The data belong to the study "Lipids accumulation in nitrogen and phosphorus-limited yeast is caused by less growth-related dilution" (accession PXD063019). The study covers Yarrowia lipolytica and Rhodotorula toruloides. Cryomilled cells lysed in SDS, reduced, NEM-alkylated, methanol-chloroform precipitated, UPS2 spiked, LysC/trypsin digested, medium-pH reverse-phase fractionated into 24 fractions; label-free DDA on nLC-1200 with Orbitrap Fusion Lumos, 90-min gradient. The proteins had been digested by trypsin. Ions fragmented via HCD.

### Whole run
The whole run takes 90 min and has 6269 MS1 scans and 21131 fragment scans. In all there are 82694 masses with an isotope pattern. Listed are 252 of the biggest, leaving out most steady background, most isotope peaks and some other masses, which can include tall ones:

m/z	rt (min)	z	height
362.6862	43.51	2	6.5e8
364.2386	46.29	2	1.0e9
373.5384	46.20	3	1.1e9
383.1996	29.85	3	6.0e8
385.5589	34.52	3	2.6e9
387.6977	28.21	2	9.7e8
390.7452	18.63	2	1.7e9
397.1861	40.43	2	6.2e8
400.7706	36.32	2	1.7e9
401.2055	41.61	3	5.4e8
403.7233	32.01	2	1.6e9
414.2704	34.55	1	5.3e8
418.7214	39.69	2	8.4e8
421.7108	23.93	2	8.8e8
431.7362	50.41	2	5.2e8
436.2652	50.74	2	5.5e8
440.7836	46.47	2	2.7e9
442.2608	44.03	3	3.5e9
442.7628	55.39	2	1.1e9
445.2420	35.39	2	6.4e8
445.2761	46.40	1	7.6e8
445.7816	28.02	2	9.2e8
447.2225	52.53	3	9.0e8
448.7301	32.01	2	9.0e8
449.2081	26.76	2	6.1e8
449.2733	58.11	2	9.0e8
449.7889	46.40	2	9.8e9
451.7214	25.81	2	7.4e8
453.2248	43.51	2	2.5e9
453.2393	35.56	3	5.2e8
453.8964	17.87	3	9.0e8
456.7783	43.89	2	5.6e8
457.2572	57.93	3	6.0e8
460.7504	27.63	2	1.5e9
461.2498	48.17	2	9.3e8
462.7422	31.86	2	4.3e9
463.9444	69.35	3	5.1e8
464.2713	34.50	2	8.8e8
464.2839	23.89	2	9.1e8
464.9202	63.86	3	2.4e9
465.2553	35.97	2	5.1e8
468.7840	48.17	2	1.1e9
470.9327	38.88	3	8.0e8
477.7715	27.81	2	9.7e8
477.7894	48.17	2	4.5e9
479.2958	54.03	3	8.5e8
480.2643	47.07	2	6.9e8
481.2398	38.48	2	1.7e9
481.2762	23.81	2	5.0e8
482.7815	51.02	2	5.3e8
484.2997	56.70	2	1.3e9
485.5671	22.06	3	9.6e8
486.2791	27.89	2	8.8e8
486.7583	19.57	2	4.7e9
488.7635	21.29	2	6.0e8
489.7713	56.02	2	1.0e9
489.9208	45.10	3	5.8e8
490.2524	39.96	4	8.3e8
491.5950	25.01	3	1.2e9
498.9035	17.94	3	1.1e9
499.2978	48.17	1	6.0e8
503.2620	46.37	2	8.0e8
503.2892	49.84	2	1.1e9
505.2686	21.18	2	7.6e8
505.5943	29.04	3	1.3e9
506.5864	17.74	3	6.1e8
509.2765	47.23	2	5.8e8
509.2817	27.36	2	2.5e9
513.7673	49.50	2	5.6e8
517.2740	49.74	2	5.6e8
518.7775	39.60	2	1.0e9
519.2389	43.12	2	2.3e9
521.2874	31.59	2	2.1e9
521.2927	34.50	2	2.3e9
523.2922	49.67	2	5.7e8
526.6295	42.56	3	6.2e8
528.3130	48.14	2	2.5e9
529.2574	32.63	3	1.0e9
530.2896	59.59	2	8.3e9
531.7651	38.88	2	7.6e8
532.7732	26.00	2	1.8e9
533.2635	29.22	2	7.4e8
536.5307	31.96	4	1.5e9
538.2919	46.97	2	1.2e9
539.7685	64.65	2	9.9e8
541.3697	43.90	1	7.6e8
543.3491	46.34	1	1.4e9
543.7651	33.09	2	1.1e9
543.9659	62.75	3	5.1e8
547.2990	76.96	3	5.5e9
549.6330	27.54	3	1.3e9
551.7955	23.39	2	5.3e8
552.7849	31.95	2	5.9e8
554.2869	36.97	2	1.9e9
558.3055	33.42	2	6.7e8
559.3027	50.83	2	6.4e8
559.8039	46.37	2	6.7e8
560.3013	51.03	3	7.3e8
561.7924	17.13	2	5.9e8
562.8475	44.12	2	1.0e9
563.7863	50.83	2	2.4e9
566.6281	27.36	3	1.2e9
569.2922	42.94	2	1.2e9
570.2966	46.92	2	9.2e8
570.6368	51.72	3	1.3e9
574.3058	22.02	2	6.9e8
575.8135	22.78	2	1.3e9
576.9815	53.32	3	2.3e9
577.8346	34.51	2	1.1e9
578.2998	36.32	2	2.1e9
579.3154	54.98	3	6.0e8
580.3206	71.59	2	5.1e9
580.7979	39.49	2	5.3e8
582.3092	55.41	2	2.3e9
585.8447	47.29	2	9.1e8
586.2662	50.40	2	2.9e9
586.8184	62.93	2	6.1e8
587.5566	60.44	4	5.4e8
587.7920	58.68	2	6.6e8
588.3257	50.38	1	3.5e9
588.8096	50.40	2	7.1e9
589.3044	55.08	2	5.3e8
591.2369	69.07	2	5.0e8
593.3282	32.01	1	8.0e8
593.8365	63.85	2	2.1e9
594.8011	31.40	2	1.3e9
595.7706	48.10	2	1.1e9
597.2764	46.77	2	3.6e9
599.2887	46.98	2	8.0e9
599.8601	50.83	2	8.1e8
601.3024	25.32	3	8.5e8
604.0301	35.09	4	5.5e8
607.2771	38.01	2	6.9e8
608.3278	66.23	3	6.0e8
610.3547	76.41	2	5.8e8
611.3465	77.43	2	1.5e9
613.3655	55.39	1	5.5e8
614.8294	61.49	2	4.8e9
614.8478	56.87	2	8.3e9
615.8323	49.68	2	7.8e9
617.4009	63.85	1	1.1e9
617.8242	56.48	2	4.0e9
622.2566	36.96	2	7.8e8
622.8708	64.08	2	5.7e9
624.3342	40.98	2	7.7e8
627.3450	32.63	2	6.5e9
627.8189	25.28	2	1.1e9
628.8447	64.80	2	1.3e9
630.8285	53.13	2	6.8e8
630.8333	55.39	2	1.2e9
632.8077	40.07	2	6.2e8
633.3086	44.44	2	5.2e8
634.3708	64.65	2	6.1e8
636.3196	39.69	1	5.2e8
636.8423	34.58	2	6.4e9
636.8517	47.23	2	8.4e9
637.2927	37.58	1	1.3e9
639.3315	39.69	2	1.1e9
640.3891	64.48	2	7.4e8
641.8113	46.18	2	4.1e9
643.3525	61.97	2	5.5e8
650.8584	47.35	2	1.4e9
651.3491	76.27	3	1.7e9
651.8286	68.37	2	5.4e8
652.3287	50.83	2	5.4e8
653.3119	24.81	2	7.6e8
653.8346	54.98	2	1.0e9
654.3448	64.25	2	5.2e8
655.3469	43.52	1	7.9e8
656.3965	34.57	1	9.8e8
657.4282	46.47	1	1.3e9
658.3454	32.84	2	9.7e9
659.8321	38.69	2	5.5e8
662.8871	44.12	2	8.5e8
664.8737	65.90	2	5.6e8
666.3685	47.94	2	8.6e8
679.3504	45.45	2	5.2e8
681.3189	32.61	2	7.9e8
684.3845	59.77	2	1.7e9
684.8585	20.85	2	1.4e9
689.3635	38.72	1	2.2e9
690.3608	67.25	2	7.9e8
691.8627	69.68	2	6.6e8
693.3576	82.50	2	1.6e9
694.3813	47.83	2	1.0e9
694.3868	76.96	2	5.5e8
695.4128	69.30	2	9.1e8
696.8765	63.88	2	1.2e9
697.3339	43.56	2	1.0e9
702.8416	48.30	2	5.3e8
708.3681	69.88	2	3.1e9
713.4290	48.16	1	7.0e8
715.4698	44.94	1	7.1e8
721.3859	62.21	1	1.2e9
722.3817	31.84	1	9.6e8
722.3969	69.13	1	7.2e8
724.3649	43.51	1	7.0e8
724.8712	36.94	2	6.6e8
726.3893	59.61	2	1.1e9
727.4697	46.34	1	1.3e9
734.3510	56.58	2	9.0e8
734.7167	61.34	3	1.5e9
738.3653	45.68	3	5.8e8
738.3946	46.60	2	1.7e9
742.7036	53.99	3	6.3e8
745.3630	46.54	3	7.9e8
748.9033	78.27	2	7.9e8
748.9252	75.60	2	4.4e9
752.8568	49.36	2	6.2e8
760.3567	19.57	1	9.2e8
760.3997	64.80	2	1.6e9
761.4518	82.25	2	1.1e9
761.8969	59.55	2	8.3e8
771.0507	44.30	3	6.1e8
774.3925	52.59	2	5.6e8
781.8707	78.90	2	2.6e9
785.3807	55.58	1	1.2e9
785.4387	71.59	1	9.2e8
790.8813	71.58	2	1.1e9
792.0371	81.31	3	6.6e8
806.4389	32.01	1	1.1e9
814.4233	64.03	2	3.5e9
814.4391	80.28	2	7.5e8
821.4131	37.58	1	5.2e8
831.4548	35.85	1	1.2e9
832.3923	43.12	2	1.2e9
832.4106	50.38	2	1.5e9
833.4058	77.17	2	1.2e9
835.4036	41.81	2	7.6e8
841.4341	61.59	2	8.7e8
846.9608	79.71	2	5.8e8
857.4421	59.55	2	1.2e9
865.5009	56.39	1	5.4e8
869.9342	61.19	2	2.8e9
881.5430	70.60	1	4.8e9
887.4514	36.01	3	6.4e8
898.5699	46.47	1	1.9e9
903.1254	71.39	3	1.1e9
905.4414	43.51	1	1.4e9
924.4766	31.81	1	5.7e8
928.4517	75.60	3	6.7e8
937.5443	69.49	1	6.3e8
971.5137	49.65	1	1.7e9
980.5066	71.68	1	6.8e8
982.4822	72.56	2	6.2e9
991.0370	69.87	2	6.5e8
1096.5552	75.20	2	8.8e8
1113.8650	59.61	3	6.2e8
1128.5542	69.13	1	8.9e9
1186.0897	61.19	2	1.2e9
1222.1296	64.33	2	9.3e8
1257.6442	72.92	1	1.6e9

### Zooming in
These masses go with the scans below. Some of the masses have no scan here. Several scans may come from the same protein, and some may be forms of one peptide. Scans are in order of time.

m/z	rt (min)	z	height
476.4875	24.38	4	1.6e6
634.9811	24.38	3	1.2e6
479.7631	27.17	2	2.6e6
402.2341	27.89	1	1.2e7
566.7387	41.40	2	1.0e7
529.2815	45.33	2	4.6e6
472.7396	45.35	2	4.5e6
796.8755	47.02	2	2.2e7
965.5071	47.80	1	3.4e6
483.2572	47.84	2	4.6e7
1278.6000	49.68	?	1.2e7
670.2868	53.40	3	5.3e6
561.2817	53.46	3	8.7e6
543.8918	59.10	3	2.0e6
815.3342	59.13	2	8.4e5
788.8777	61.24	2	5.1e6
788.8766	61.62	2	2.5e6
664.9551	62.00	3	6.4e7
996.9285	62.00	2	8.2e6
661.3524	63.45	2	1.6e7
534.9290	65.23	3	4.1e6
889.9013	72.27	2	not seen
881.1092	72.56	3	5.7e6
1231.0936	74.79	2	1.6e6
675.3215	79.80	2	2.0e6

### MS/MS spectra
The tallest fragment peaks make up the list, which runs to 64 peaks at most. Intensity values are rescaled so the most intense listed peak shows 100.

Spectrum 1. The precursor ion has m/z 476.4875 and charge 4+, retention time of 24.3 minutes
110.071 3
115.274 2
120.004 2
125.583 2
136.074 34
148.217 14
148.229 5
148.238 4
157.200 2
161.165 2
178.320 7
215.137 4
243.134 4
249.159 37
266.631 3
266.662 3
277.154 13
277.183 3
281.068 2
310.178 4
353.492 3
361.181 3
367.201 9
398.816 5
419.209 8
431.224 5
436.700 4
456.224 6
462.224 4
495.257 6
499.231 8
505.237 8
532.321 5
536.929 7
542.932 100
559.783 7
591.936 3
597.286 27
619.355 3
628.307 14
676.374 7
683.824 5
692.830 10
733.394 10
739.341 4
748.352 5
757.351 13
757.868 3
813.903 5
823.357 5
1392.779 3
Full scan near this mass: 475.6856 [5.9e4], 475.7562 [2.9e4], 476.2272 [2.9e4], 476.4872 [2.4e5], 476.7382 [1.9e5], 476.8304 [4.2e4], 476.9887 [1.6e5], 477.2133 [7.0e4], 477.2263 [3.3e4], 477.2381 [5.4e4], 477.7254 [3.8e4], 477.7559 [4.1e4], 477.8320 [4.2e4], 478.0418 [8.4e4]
Top hit: LYLEEHEGAGAGGSTQRK
Estimated probability: 0.99
Interpreted peaks:
imm. H	110.071
imm. Y	136.074
internal LE-CO	215.137
internal LE	243.134
a2	249.159
y4++	266.662
b2	277.154
y5++	310.178
y7++	367.201
y13+++	419.209
y9++	431.224
y14+++	462.224
y11++	495.257
y15+++	505.237
y4	532.321
y16+++	542.932
y12++	559.783
y17+++	597.286
y5	619.355
y13++	628.307
y6	676.374
y14-H2O++	683.824
y14++	692.830
y7	733.394
y15-H2O++	748.352
y15++	757.351
y16++	813.903

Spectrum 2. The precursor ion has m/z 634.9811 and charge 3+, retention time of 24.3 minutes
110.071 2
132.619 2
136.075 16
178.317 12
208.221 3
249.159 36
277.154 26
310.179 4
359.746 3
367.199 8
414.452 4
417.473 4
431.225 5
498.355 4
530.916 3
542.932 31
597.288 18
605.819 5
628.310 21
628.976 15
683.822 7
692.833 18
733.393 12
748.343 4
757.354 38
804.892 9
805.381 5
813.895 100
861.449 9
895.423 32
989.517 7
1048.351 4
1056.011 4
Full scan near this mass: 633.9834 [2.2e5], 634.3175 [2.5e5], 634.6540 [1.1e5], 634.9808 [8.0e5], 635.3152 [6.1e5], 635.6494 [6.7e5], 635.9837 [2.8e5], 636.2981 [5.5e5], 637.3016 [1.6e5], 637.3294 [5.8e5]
Same neutral mass as scan 1, at another charge and at about the same time. Recurring here: scan 1's y7++, y9++, y13++, y14++, y15++, y16++, y16+++ and y17+++.
Top hit: LYLEEHEGAGAGGSTQRK
Estimated probability: 0.99
Interpreted peaks:
imm. H	110.071
imm. Y	136.075
a2	249.159
b2	277.154
y5++	310.179
y7++	367.199
y9++	431.225
y16+++	542.932
y17+++	597.288
y13++	628.310
prec-H2O+++	628.976
y14-H2O++	683.822
y14++	692.833
y7	733.393
y15-H2O++	748.343
y15++	757.354
y16-H2O++	804.892
y16-NH3++	805.381
y16++	813.895
y9	861.449
y17++	895.423
y11	989.517

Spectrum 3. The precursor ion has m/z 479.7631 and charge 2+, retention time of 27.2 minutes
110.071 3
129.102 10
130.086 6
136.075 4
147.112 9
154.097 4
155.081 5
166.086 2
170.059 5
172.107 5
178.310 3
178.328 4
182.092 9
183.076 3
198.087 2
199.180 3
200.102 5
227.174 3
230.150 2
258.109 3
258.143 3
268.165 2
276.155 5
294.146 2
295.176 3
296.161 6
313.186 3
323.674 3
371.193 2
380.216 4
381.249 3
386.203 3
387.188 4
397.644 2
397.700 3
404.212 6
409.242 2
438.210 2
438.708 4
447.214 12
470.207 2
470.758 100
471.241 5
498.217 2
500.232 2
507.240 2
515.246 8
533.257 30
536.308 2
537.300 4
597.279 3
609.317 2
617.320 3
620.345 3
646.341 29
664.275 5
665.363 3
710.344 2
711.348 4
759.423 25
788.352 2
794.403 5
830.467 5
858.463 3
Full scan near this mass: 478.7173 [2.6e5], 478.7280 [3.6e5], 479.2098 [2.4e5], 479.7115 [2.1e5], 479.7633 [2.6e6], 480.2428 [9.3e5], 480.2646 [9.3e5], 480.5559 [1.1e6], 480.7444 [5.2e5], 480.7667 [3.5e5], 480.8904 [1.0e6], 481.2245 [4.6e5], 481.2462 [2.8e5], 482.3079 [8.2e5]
Top hit: QALLEQEK
Estimated probability: 0.99
Interpreted peaks:
y1-H2O	129.102
y1-NH3	130.086
y1	147.112
a2	172.107
b2-H2O	182.092
b2-NH3	183.076
internal LL-CO	199.180
b2	200.102
internal LL	227.174
internal EQ	258.109
y2-H2O	258.143
y2	276.155
b3-H2O	295.176
b3-NH3	296.161
b3	313.186
y5++	323.674
internal LEQ	371.193
y6++	380.216
y3-H2O	386.203
y3-NH3	387.188
y3	404.212
b4-NH3	409.242
prec-H2O++	470.758
internal LEQE	500.232
y4-H2O	515.246
y4	533.257
b5-H2O	537.300
y5	646.341
b6-H2O	665.363
y6	759.423
b7-H2O	794.403
y7	830.467

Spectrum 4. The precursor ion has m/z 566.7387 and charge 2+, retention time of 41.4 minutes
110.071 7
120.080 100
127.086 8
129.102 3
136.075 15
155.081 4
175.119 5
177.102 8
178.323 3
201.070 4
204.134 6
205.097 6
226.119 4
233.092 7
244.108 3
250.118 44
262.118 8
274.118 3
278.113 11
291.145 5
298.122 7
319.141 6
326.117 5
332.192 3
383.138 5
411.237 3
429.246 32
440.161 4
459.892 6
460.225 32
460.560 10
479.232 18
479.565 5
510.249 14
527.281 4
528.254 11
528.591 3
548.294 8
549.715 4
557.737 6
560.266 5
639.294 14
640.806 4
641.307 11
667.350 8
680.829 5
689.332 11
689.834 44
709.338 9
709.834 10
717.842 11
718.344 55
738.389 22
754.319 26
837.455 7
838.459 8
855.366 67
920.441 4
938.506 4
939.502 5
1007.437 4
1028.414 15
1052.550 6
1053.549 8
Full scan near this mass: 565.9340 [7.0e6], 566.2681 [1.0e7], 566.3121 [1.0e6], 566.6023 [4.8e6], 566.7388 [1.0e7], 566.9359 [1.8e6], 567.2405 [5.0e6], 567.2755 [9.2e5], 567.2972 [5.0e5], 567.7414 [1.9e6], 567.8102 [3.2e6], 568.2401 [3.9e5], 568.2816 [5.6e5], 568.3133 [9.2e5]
Top hit: NYTDEGMFR
Estimated probability: 0.99
Interpreted peaks:
imm. F	120.080
imm. Y	136.075
y1	175.119
a2	250.118
b2	278.113
y4	510.249
prec-H2O++	557.737
y5	639.294
y6	754.319
y7	855.366

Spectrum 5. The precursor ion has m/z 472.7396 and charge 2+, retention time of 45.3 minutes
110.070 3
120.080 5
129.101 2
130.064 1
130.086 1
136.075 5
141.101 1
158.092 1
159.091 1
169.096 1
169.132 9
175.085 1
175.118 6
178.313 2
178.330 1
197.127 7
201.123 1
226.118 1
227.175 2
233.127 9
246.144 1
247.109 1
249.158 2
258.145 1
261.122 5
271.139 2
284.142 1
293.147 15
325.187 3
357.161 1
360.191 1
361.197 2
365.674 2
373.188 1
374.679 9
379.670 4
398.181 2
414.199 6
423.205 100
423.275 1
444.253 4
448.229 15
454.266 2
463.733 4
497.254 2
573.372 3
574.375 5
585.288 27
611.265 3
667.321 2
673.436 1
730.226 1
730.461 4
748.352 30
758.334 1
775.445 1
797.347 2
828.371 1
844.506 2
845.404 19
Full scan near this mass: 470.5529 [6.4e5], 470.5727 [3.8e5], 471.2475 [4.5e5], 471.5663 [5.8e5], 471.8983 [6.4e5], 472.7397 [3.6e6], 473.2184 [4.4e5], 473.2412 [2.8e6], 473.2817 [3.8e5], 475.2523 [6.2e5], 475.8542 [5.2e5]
Top hit: VPYHSWR
Estimated probability: 0.99
Interpreted peaks:
imm. H	110.070
imm. Y	136.075
y1-NH3	158.092
imm. W	159.091
a2	169.132
y1	175.118
b2	197.127
internal PY-CO	233.127
internal PY	261.122
y4-H2O++	284.142
y4++	293.147
b3	360.191
y2	361.197
y5-H2O++	365.674
y5++	374.679
internal PYH	398.181
y6-H2O++	414.199
y6++	423.205
y3	448.229
prec-H2O++	463.733
b4	497.254
y4	585.288
y5	748.352
y6-NH3	828.371
y6	845.404

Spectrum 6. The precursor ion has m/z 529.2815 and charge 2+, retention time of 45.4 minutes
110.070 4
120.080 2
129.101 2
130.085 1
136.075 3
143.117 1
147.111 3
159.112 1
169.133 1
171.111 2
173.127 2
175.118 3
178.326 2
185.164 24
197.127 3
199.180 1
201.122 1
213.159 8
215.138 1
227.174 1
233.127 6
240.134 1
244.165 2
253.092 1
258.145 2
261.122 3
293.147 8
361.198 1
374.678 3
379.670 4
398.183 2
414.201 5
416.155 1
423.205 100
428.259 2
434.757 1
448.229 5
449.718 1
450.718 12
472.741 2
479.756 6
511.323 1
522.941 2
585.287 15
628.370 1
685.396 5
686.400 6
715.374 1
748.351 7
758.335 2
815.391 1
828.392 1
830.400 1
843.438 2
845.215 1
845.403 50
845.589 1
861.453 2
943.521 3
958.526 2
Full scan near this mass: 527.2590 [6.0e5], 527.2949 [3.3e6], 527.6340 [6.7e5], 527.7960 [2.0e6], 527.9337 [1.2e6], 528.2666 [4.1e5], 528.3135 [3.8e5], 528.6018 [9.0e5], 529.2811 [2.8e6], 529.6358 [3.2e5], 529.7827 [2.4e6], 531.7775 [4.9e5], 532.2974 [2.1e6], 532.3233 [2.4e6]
Against scan 5, the neutral mass is about 113.08 Da heavier. The two peak together, so the shorter may have broken off the longer in the ion source. The peaks in common include scan 5's y2, y3, y4, y4++, y5, y5++, y6 and y6++.
Top hit: LVPYHSWR
Estimated probability: 0.99
Interpreted peaks:
imm. H	110.070
imm. Y	136.075
internal VP-CO	169.133
y1	175.118
a2	185.164
internal VP	197.127
b2	213.159
internal PY-CO	233.127
internal PY	261.122
y4++	293.147
y2	361.198
y5++	374.678
internal PYH	398.183
y6-H2O++	414.201
y6++	423.205
y3	448.229
y7++	472.741
y4	585.287
y5	748.351
y6	845.403

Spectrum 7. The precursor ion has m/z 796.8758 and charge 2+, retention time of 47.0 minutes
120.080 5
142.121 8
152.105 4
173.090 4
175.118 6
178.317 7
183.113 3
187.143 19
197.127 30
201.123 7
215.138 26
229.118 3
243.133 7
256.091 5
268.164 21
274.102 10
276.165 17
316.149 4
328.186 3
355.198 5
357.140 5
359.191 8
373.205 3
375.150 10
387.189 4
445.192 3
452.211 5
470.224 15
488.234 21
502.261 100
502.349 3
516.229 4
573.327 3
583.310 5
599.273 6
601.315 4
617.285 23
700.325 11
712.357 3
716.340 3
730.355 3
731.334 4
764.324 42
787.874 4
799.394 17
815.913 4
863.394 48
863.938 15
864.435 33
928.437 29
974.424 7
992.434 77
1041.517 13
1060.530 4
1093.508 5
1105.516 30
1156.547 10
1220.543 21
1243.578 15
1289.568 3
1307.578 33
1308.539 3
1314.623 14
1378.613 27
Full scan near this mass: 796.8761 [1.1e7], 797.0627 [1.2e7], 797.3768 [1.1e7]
Top hit: LTASDIEVM[+15.9949]DPETR
Estimated probability: 0.99
Interpreted peaks:
internal TA	173.090
y1	175.118
a2	187.143
b2-H2O	197.127
internal DI-CO	201.123
b2	215.138
internal DI	229.118
internal IE	243.133
internal ASD-H2O	256.091
b3-H2O	268.164
internal ASD	274.102
y2	276.165
internal SDI	316.149
b4-H2O	355.198
b4	373.205
internal TASD	375.150
internal ASDI	387.189
internal SDIE	445.192
b5-H2O	470.224
b5	488.234
y4	502.261
a6	573.327
b6-H2O	583.310
y5-H2O	599.273
b6	601.315
y5	617.285
y6-CH4SO	700.325
b7-H2O	712.357
b7	730.355
y13-H2O++	731.334
y6	764.324
prec-H2O++	787.874
y7-CH4SO	799.394
y7	863.394
y8-CH4SO	928.437
y8-H2O	974.424
y8	992.434
y9-CH4SO	1041.517
y9	1105.516
y10-CH4SO	1156.547
y10	1220.543
y11-CH4SO	1243.578
y11-H2O	1289.568
y11	1307.578
y12	1378.613

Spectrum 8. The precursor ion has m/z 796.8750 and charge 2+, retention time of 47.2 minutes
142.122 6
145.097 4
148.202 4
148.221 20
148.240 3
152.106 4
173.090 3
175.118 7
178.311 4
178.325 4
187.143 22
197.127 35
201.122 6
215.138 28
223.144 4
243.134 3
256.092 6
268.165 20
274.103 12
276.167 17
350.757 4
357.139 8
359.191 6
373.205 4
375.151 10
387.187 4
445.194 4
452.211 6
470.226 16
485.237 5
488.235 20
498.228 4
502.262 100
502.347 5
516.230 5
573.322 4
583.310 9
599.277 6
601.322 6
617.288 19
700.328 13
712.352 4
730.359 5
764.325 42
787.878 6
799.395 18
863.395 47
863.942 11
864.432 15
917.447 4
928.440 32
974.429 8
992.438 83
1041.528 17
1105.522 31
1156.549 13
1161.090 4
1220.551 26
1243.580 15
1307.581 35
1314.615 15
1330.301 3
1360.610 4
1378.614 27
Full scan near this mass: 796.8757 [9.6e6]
Same precursor as scan 7 and at about the same time. Recurring here: that scan's y5, y6, y7, y8, y9, y10, y11 and y12.
Top hit: LTASDIEVM[+15.9949]DPETR
Estimated probability: 0.99
Interpreted peaks:
internal TA-CO	145.097
internal TA	173.090
y1	175.118
a2	187.143
b2-H2O	197.127
b2	215.138
internal IE	243.134
internal ASD-H2O	256.092
b3-H2O	268.165
internal ASD	274.103
y2	276.167
b4	373.205
internal TASD	375.151
internal ASDI	387.187
internal SDIE	445.194
b5-H2O	470.226
y4-NH3	485.237
b5	488.235
y4	502.262
a6	573.322
b6-H2O	583.310
y5-H2O	599.277
b6	601.322
y5	617.288
y6-CH4SO	700.328
b7-H2O	712.352
b7	730.359
y6	764.325
prec-H2O++	787.878
y7-CH4SO	799.395
y7	863.395
y8-CH4SO	928.440
y8-H2O	974.429
y8	992.438
y9-CH4SO	1041.528
y9	1105.522
y10-CH4SO	1156.549
y10	1220.551
y11-CH4SO	1243.580
y11	1307.581
y12-CH4SO	1314.615
y12-H2O	1360.610
y12	1378.614

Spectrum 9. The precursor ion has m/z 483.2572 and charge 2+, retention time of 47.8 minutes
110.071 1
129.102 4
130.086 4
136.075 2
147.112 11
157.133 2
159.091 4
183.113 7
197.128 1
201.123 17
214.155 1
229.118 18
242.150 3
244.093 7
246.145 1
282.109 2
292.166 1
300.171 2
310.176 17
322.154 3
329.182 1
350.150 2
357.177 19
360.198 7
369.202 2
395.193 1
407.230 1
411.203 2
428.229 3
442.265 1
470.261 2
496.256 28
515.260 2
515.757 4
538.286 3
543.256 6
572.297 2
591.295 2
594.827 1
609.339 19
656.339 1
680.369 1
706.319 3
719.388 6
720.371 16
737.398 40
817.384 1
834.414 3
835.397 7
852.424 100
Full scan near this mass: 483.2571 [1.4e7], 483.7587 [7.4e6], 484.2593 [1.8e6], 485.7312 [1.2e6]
Top hit: IDQIWYK
Estimated probability: 0.99
Interpreted peaks:
y1-H2O	129.102
y1-NH3	130.086
imm. Y	136.075
y1	147.112
imm. W	159.091
a2	201.123
internal QI-CO	214.155
b2	229.118
internal QI	242.150
internal DQ	244.093
y2-H2O	292.166
internal IW	300.171
y2	310.176
internal WY-CO	322.154
a3	329.182
internal WY	350.150
b3	357.177
y5++	369.202
internal QIW	428.229
a4	442.265
b4	470.261
y3	496.256
internal DQIW	543.256
internal QIWY	591.295
y4	609.339
b5	656.339
y5-NH3	720.371
y5	737.398
y6-H2O	834.414
y6-NH3	835.397
y6	852.424

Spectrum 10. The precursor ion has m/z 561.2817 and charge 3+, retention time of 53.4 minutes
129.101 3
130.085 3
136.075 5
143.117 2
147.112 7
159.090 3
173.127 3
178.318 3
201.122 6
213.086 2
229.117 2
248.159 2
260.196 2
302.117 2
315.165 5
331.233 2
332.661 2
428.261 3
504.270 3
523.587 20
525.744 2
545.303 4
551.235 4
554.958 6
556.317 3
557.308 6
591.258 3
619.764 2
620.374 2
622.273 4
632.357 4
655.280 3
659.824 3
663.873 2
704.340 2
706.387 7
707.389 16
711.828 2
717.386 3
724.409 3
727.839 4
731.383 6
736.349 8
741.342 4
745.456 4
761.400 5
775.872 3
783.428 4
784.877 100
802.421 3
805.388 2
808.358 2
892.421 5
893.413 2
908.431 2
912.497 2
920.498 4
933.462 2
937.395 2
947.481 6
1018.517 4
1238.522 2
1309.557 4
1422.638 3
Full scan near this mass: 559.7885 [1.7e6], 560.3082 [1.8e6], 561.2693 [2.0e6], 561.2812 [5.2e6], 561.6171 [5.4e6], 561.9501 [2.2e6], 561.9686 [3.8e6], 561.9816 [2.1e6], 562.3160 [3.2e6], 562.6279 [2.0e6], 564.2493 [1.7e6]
Top hit: IPH[+15.9949]YHAWEATEALK
Estimated probability: 0.80
Lower-ranked matches: IPHYH[+15.9949]AWEATEALK, probability 0.05
Interpreted peaks, assuming the first:
y1-H2O	129.101
y1-NH3	130.085
imm. Y	136.075
y1	147.112
imm. W	159.090
y2	260.196
y3	331.233
b5++	332.661
y13+++	523.587
b8++	525.744
internal PH[+15.9949]YH	551.235
internal PH[+15.9949]YHA	622.273
y6	632.357
y11++	659.824
b12++	711.828
y12-NH3++	727.839
y12++	736.349
y7	761.400
y13-H2O++	775.872
y13++	784.877
y8	947.481
y9	1018.517
b12	1422.638

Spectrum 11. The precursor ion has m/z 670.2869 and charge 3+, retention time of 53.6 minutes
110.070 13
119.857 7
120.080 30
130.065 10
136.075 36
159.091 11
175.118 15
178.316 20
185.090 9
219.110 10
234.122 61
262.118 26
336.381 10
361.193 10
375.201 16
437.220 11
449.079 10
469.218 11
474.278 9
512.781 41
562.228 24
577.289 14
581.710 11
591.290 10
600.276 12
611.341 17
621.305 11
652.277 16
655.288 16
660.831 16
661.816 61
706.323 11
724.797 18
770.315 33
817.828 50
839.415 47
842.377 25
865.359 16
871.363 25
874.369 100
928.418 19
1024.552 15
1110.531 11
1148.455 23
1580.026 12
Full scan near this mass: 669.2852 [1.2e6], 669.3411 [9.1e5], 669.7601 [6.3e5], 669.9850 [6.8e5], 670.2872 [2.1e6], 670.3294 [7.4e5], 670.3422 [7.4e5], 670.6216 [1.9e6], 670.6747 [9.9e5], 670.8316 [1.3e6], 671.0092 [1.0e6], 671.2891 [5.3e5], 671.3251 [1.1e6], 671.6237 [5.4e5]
Top hit: NFLGEHYNYTDEGM[+15.9949]FR
Estimated probability: 0.99
Interpreted peaks:
imm. H	110.070
imm. F	120.080
imm. Y	136.075
y1	175.118
a2	234.122
b2	262.118
b3	375.201
y3	469.218
y5-CH4SO	591.290
y5	655.288
y11++	724.797
y6	770.315
y13++	817.828
y14-H2O++	865.359
y7	871.363
y14++	874.369
y9	1148.455

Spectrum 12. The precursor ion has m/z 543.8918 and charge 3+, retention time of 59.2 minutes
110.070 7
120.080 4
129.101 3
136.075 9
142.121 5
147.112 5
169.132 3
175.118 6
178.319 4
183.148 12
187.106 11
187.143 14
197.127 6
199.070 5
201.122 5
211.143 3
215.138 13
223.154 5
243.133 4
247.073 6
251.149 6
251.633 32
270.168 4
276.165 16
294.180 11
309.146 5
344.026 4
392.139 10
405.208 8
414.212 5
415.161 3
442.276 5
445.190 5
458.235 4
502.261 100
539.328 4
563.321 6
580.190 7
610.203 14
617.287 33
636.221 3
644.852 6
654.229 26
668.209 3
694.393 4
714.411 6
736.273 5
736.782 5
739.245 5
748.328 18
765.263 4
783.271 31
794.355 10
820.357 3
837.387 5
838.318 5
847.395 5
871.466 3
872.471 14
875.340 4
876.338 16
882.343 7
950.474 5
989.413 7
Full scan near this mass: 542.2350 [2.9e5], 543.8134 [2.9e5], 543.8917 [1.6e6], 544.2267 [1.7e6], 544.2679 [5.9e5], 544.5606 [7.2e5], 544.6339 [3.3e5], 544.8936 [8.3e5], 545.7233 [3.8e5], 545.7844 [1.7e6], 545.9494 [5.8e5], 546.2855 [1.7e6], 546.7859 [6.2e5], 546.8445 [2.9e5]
Relative to scan 7, the neutral mass is about 36.92 Da heavier. The peaks in common include scan 7's b2, y1, y2, y4 and y5.
Top hit: LTASDIEVMDPETR + an iron(III) ion in place of three protons (+52.911 Da) (site open)
Estimated probability: 0.90
Interpreted peaks:
y1	175.118
a2	187.143
b2-H2O	197.127
b2	215.138
internal IE	243.133
internal MD	247.073
y4++	251.633
y2	276.165
y5++	309.146
y3	405.208
y4	502.261
y5	617.287
b6-H2O	636.221
b6	654.229
y6	748.328
b7-H2O	765.263
b7	783.271
y7	847.395
b8	882.343

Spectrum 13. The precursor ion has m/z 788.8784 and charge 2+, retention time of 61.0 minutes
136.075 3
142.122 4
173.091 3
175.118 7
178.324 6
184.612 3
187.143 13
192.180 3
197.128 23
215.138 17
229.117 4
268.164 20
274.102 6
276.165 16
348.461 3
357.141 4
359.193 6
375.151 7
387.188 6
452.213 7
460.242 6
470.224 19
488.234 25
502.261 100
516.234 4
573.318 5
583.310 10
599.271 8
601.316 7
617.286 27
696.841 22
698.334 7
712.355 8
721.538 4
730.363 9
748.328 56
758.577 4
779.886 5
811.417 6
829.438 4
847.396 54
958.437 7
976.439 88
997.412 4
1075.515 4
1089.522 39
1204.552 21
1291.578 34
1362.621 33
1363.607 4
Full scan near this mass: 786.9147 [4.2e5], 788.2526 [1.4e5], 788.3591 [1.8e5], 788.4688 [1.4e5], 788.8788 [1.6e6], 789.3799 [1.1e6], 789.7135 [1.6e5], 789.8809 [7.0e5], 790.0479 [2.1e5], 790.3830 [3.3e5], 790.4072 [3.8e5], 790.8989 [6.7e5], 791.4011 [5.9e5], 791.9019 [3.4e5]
Relative to scan 8, this peptide measures about 15.99 Da lighter. The peaks in common include that scan's b2, b5, b6, b7, y1, y2, y4 and y5. Moved by the same mass: that scan's y6 to 748.328, y7 to 847.396, y8 to 976.439, y9 to 1089.522, y10 to 1204.552.
Top hit: LTASDIEVMDPETR
Estimated probability: 0.99
Interpreted peaks:
internal TA	173.091
y1	175.118
a2	187.143
b2-H2O	197.128
b2	215.138
internal DI	229.117
b3-H2O	268.164
internal ASD	274.102
y2	276.165
internal TASD	375.151
internal ASDI	387.188
a5	460.242
b5-H2O	470.224
b5	488.234
y4	502.261
b6-H2O	583.310
y5-H2O	599.271
b6	601.316
y5	617.286
b7-H2O	712.355
b7	730.363
y6	748.328
b8-H2O	811.417
b8	829.438
y7	847.396
y8-H2O	958.437
y8	976.439
y9	1089.522
y10	1204.552
y11	1291.578
y12	1362.621

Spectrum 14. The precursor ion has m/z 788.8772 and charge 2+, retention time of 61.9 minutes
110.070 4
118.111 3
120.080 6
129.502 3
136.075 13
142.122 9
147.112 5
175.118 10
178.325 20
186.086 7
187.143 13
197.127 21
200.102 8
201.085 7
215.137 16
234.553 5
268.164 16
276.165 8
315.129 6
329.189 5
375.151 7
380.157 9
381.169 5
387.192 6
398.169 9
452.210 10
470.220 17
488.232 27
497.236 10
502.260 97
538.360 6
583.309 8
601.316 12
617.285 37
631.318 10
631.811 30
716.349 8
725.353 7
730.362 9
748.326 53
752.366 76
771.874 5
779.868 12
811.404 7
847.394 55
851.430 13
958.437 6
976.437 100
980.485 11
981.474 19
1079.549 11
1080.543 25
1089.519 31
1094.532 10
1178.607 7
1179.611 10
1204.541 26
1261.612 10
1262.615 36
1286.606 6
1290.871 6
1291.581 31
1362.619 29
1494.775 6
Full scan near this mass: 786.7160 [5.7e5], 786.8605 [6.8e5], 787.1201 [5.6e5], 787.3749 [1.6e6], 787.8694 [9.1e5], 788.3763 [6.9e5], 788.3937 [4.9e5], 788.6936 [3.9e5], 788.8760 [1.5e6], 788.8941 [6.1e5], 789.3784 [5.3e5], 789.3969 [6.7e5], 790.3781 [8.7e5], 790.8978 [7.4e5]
The same precursor as scan 13. Shared peaks include scan 13's y5, y6, y7, y8, y9, y10, y11 and y12.
Top hit: LTASDIEVMDPETR
Estimated probability: 0.99
Interpreted peaks:
y1	175.118
a2	187.143
b2-H2O	197.127
b2	215.137
b3-H2O	268.164
y2	276.165
internal TASD	375.151
b5-H2O	470.220
b5	488.232
y4	502.260
b6-H2O	583.309
b6	601.316
y5	617.285
b7	730.362
y6	748.326
prec-H2O++	779.868
y7	847.394
y8	976.437
y9	1089.519
y10	1204.541
y11	1291.581
y12	1362.619

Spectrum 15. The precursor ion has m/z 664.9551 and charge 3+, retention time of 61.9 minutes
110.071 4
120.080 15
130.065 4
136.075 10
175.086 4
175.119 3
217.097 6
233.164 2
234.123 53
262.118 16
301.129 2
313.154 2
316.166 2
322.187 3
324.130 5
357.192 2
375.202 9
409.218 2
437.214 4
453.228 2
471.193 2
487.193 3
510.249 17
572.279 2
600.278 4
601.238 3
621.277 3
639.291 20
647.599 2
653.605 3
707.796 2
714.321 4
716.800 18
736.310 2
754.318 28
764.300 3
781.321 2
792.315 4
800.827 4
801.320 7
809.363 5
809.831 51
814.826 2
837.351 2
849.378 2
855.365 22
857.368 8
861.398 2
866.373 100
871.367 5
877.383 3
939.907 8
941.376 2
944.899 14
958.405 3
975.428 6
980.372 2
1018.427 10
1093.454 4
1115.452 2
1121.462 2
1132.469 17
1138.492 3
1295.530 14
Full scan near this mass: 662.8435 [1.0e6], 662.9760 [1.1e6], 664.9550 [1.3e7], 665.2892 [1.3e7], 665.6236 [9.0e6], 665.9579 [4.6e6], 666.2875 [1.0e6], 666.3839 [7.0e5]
Against scan 11, this peptide measures about 16.00 Da lighter. Recurring here: that scan's b2, b3 and y1. Shifted by that mass: scan 11's y3 to 453.228, y5 to 639.291, y6 to 754.318, y7 to 855.365, y9 to 1132.469.
Top hit: NFLGEHYNYTDEGMFR
Estimated probability: 0.99
Interpreted peaks:
imm. H	110.071
imm. F	120.080
imm. Y	136.075
y1	175.119
a2	234.123
b2	262.118
internal HY	301.129
y2	322.187
internal GEH	324.130
b3-H2O	357.192
b3	375.202
internal LGEH	437.214
y3	453.228
internal GEHY	487.193
y4	510.249
y5-H2O	621.277
y5	639.291
y11-H2O++	707.796
y11++	716.800
y6-H2O	736.310
y6	754.318
y12++	781.321
y13-H2O++	800.827
y13-NH3++	801.320
y13++	809.831
y7-H2O	837.351
y7	855.365
y14-H2O++	857.368
y14++	866.373
y15++	939.907
b8-NH3	958.405
b8	975.428
y8	1018.427
y9-NH3	1115.452
b9-NH3	1121.462
y9	1132.469
b9	1138.492
y10	1295.530

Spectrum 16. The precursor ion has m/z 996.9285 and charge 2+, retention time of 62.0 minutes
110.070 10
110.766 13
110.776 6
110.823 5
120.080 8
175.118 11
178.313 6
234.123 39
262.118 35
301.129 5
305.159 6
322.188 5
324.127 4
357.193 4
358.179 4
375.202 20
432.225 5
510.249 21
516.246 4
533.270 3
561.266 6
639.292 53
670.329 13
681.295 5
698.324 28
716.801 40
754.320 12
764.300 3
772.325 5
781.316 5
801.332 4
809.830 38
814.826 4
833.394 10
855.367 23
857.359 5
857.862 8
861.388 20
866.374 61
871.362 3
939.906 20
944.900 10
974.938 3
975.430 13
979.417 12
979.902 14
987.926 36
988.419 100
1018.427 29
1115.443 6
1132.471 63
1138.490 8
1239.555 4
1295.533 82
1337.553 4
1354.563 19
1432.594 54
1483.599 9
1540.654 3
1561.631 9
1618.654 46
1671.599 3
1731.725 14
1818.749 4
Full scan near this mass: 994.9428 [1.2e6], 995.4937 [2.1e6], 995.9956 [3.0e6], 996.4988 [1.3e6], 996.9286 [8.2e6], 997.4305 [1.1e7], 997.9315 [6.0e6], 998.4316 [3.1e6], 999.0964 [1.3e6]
Same neutral mass as scan 15, in a different charge state and at about the same time. The peaks in common include scan 15's y8, y9, y10, y11++, y12++, y13++, y14++ and y15++.
Top hit: NFLGEHYNYTDEGMFR
Estimated probability: 0.99
Interpreted peaks:
imm. H	110.070
imm. F	120.080
y1	175.118
a2	234.123
b2	262.118
internal HY	301.129
y2-NH3	305.159
y2	322.188
internal GEH	324.127
b3-H2O	357.193
b3-NH3	358.179
b3	375.202
b4	432.225
y4	510.249
a5	533.270
b5	561.266
y5	639.292
a6	670.329
b6-NH3	681.295
b6	698.324
y11++	716.801
y6	754.320
y12-H2O++	772.325
y12++	781.316
y13++	809.830
a7	833.394
y7	855.367
y14-H2O++	857.359
y14-NH3++	857.862
b7	861.388
y14++	866.374
y15++	939.906
b8	975.430
prec-H2O++	987.926
prec-NH3++	988.419
y8	1018.427
y9-NH3	1115.443
y9	1132.471
b9	1138.490
b10	1239.555
y10	1295.533
b11-NH3	1337.553
b11	1354.563
y11	1432.594
b12	1483.599
y12	1561.631
y13	1618.654
y14	1731.725
b15	1818.749

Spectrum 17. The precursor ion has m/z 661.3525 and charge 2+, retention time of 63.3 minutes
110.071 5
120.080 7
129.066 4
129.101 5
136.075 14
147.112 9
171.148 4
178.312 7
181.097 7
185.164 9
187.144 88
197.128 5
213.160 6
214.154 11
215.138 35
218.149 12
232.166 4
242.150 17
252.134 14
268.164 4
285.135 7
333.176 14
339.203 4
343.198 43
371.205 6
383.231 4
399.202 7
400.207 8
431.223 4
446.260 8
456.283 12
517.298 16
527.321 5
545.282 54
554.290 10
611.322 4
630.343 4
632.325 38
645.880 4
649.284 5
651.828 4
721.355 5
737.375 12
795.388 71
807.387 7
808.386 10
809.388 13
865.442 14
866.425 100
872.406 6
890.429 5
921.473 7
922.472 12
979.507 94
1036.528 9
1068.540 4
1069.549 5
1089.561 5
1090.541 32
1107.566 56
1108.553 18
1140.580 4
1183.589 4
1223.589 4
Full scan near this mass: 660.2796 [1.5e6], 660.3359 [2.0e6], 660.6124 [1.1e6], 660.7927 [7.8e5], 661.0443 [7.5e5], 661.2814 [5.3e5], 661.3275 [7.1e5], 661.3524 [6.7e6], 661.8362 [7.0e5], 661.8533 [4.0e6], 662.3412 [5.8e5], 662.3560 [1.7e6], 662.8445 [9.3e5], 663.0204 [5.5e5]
Top hit: TLQLAYDALDAK
Estimated probability: 0.99
Interpreted peaks:
y1-H2O	129.101
imm. Y	136.075
y1	147.112
a2	187.144
b2-H2O	197.128
internal LQ-CO	214.154
b2	215.138
y2	218.149
internal LQ	242.150
y3	333.176
b3	343.198
y4	446.260
b4	456.283
y5	517.298
b5	527.321
y10-H2O++	545.282
y10++	554.290
y6	632.325
y7	795.388
y8	866.425
y9	979.507
y10-H2O	1089.561
y10-NH3	1090.541
y10	1107.566

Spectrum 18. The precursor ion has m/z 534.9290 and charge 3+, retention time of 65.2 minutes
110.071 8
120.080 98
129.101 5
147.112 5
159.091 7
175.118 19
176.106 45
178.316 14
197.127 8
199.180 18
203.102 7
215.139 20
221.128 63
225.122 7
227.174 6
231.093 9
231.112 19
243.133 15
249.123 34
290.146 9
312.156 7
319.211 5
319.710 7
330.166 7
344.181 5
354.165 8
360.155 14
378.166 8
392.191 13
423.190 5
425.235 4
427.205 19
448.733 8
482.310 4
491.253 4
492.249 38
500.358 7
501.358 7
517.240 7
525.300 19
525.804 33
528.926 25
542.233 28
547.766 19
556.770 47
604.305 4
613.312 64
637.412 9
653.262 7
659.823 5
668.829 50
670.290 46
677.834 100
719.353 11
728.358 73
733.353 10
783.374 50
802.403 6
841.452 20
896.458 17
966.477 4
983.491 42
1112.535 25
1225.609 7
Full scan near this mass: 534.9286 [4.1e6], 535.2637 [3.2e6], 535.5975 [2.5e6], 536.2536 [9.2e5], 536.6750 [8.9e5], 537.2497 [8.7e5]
Top hit: FTELESLLQDHDR
Estimated probability: 0.99
Interpreted peaks:
imm. H	110.071
imm. F	120.080
y1	175.118
internal LL-CO	199.180
internal EL-CO	215.139
a2	221.128
internal EL-H2O	225.122
internal LL	227.174
b2-H2O	231.112
internal EL	243.133
b2	249.123
y2	290.146
internal LES-H2O	312.156
internal LES	330.166
internal TEL	344.181
b3-H2O	360.155
b3	378.166
y6++	392.191
y3	427.205
y7++	448.733
b4	491.253
y8++	492.249
prec-H2O+++	528.926
y4	542.233
y9-H2O++	547.766
y9++	556.770
y10-H2O++	604.305
y10++	613.312
y5-NH3	653.262
y11-H2O++	668.829
y5	670.290
y11++	677.834
y12-H2O++	719.353
y12++	728.358
y6	783.374
b7-H2O	802.403
y7	896.458
y8	983.491
y9	1112.535
y10	1225.609

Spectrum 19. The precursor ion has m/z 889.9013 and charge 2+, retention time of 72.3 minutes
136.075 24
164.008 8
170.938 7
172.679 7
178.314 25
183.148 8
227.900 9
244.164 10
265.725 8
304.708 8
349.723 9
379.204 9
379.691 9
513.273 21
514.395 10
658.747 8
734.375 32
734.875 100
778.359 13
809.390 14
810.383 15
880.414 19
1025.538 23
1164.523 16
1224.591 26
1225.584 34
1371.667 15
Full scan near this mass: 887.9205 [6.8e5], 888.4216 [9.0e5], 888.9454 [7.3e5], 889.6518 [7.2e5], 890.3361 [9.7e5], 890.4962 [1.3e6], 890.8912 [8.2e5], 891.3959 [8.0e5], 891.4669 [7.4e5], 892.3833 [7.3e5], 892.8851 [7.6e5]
Top hit: no peptide assigned

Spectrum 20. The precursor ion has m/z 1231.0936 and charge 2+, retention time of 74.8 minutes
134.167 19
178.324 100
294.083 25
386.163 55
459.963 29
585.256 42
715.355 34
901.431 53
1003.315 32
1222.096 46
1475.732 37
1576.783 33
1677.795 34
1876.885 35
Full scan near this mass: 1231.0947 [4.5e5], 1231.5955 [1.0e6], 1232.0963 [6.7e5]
Top hit: [+42.0106]-ASNAQAAQTTSSSLSLWFQQHR
Estimated probability: 0.90
Interpreted peaks:
b4	386.163
b6	585.256
y5	715.355
y6	901.431
y12	1475.732
y13	1576.783

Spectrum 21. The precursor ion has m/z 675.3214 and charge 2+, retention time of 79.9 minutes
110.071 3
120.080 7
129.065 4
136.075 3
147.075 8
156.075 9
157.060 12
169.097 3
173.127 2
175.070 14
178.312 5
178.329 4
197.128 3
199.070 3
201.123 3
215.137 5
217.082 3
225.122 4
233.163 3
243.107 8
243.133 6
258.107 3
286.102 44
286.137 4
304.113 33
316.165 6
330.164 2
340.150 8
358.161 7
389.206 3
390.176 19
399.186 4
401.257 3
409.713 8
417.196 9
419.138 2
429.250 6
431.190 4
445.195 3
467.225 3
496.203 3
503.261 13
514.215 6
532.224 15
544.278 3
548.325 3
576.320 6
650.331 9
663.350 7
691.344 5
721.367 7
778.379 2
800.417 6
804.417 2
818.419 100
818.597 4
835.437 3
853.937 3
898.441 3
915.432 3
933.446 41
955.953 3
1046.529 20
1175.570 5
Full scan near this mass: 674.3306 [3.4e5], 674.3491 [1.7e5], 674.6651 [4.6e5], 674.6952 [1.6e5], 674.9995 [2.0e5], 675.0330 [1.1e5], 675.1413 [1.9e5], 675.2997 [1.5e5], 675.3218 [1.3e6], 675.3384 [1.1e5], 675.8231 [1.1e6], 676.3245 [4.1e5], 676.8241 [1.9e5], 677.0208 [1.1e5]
Top hit: SSELDPAFIFSH
Estimated probability: 0.99
Interpreted peaks:
imm. H	110.071
imm. F	120.080
a2	147.075
y1	156.075
b2-H2O	157.060
internal PA	169.097
b2	175.070
internal SE-H2O	199.070
internal EL-CO	215.137
internal SE	217.082
internal EL-H2O	225.122
y2	243.107
internal EL	243.133
b3-H2O	286.102
b3	304.113
internal PAF	316.165
internal SEL	330.164
internal ELD-H2O	340.150
internal ELD	358.161
y3	390.176
b4-H2O	399.186
y7++	409.713
b4	417.196
internal PAFI	429.250
internal DPAF	431.190
internal SELD	445.195
y8++	467.225
y4	503.261
b5-H2O	514.215
b5	532.224
internal PAFIF	576.320
y5	650.331
internal PAFIFS	663.350
y6	721.367
y7-H2O	800.417
y7	818.419
y8-H2O	915.432
y8	933.446
y9	1046.529
y10	1175.570

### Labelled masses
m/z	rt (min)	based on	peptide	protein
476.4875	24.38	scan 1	LYLEEHEGAGAGGSTQRK	BY PROTMAP: gi|342321232|gb|EGU13166.1| ADP/ATP carrier receptor [Rhodotorula glutinis ATCC 204091] (A0A0K3CQ54)
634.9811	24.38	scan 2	LYLEEHEGAGAGGSTQRK	BY PROTMAP: gi|342321232|gb|EGU13166.1| ADP/ATP carrier receptor [Rhodotorula glutinis ATCC 204091] (A0A0K3CQ54)
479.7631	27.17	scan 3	QALLEQEK	BY PROTMAP: gi|472583240|gb|EMS20883.1| pre-mRNA-splicing factor CLF1 [Rhodosporidium toruloides NP11] gi|647401787|emb|CDR48142.1| RHTO0S16e02168g1_1 [Rhodosporidium toruloides] (A0A0K3C9K1)
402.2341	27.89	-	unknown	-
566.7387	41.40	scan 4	NYTDEGMFR	BY PROTMAP: gi|472580437|gb|EMS18237.1| delta-12 fatty acid desaturase [Rhodosporidium toruloides NP11] gi|647395144|emb|CDR36347.1| RHTO0S02e00760g1_1 [Rhodosporidium toruloides] (A0A0K3CBP2)
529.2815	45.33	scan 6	LVPYHSWR	BY PROTMAP: gi|472580437|gb|EMS18237.1| delta-12 fatty acid desaturase [Rhodosporidium toruloides NP11] gi|647395144|emb|CDR36347.1| RHTO0S02e00760g1_1 [Rhodosporidium toruloides] (A0A0K3CBP2)
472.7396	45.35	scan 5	VPYHSWR	BY PROTMAP: gi|472580437|gb|EMS18237.1| delta-12 fatty acid desaturase [Rhodosporidium toruloides NP11] gi|647395144|emb|CDR36347.1| RHTO0S02e00760g1_1 [Rhodosporidium toruloides] (A0A0K3CBP2)
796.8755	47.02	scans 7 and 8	LTASDIEVM[+15.9949]DPETR	BY PROTMAP: gi|342321232|gb|EGU13166.1| ADP/ATP carrier receptor [Rhodotorula glutinis ATCC 204091] (A0A0K3CQ54)
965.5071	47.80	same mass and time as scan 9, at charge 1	IDQIWYK	BY PROTMAP: gi|472583240|gb|EMS20883.1| pre-mRNA-splicing factor CLF1 [Rhodosporidium toruloides NP11] gi|647401787|emb|CDR48142.1| RHTO0S16e02168g1_1 [Rhodosporidium toruloides] (A0A0K3C9K1)
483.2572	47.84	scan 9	IDQIWYK	BY PROTMAP: gi|472583240|gb|EMS20883.1| pre-mRNA-splicing factor CLF1 [Rhodosporidium toruloides NP11] gi|647401787|emb|CDR48142.1| RHTO0S16e02168g1_1 [Rhodosporidium toruloides] (A0A0K3C9K1)
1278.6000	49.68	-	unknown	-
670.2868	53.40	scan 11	NFLGEHYNYTDEGM[+15.9949]FR	BY PROTMAP: gi|472580437|gb|EMS18237.1| delta-12 fatty acid desaturase [Rhodosporidium toruloides NP11] gi|647395144|emb|CDR36347.1| RHTO0S02e00760g1_1 [Rhodosporidium toruloides] (A0A0K3CBP2)
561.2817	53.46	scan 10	IPH[+15.9949]YHAWEATEALK (site uncertain)	BY PROTMAP: gi|472580437|gb|EMS18237.1| delta-12 fatty acid desaturase [Rhodosporidium toruloides NP11] gi|647395144|emb|CDR36347.1| RHTO0S02e00760g1_1 [Rhodosporidium toruloides] (A0A0K3CBP2)
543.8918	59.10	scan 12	LTASDIEVMDPETR, carrying an iron(III) ion in place of three protons (+52.911 Da) at an undetermined site	BY PROTMAP: gi|342321232|gb|EGU13166.1| ADP/ATP carrier receptor [Rhodotorula glutinis ATCC 204091] (A0A0K3CQ54)
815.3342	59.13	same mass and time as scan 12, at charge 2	LTASDIEVMDPETR + an iron(III) ion in place of three protons (+52.911 Da) (site open)	BY PROTMAP: gi|342321232|gb|EGU13166.1| ADP/ATP carrier receptor [Rhodotorula glutinis ATCC 204091] (A0A0K3CQ54)
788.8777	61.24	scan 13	LTASDIEVMDPETR	BY PROTMAP: gi|342321232|gb|EGU13166.1| ADP/ATP carrier receptor [Rhodotorula glutinis ATCC 204091] (A0A0K3CQ54)
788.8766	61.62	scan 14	LTASDIEVMDPETR	BY PROTMAP: gi|342321232|gb|EGU13166.1| ADP/ATP carrier receptor [Rhodotorula glutinis ATCC 204091] (A0A0K3CQ54)
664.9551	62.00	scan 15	NFLGEHYNYTDEGMFR	BY PROTMAP: gi|472580437|gb|EMS18237.1| delta-12 fatty acid desaturase [Rhodosporidium toruloides NP11] gi|647395144|emb|CDR36347.1| RHTO0S02e00760g1_1 [Rhodosporidium toruloides] (A0A0K3CBP2)
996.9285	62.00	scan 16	NFLGEHYNYTDEGMFR	BY PROTMAP: gi|472580437|gb|EMS18237.1| delta-12 fatty acid desaturase [Rhodosporidium toruloides NP11] gi|647395144|emb|CDR36347.1| RHTO0S02e00760g1_1 [Rhodosporidium toruloides] (A0A0K3CBP2)
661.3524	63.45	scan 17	TLQLAYDALDAK	BY PROTMAP: gi|342321232|gb|EGU13166.1| ADP/ATP carrier receptor [Rhodotorula glutinis ATCC 204091] (A0A0K3CQ54)
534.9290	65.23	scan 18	FTELESLLQDHDR	BY PROTMAP: gi|472583240|gb|EMS20883.1| pre-mRNA-splicing factor CLF1 [Rhodosporidium toruloides NP11] gi|647401787|emb|CDR48142.1| RHTO0S16e02168g1_1 [Rhodosporidium toruloides] (A0A0K3C9K1)
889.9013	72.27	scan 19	unknown	-
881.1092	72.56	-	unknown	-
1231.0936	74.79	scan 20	[+42.0106]-ASNAQAAQTTSSSLSLWFQQHR	BY PROTMAP: gi|342321232|gb|EGU13166.1| ADP/ATP carrier receptor [Rhodotorula glutinis ATCC 204091] (A0A0K3CQ54)
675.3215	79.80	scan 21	SSELDPAFIFSH	BY PROTMAP: gi|342321232|gb|EGU13166.1| ADP/ATP carrier receptor [Rhodotorula glutinis ATCC 204091] (A0A0K3CQ54)

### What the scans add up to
- Scans 1, 2, 7, 8, 12, 13, 14, 17, 20 and 21: 5 peptides of BY PROTMAP: gi|342321232|gb|EGU13166.1| ADP/ATP carrier receptor [Rhodotorula glutinis ATCC 204091] (FGENESH: predicted gene_9.508, A0A0K3CQ54). These scans cover residues 2-23, 100-113, 282-293, 411-422 and 815-832 of its 837 residues.
- Scans 3, 9 and 18: 3 peptides of BY PROTMAP: gi|472583240|gb|EMS20883.1| pre-mRNA-splicing factor CLF1 [Rhodosporidium toruloides NP11] gi|647401787|emb|CDR48142.1| RHTO0S16e02168g1_1 [Rhodosporidium toruloides] (FGENESH: predicted gene_2.240, A0A0K3C9K1). These scans cover residues 138-144, 487-499 and 703-710 of its 737 residues.
- Scans 4, 5, 6, 10, 11, 15 and 16: 5 peptides of BY PROTMAP: gi|472580437|gb|EMS18237.1| delta-12 fatty acid desaturase [Rhodosporidium toruloides NP11] gi|647395144|emb|CDR36347.1| RHTO0S02e00760g1_1 [Rhodosporidium toruloides] (FGENESH: predicted gene_1.422, A0A0K3CBP2). These scans cover residues 165-172 and 376-405 of its 451 residues.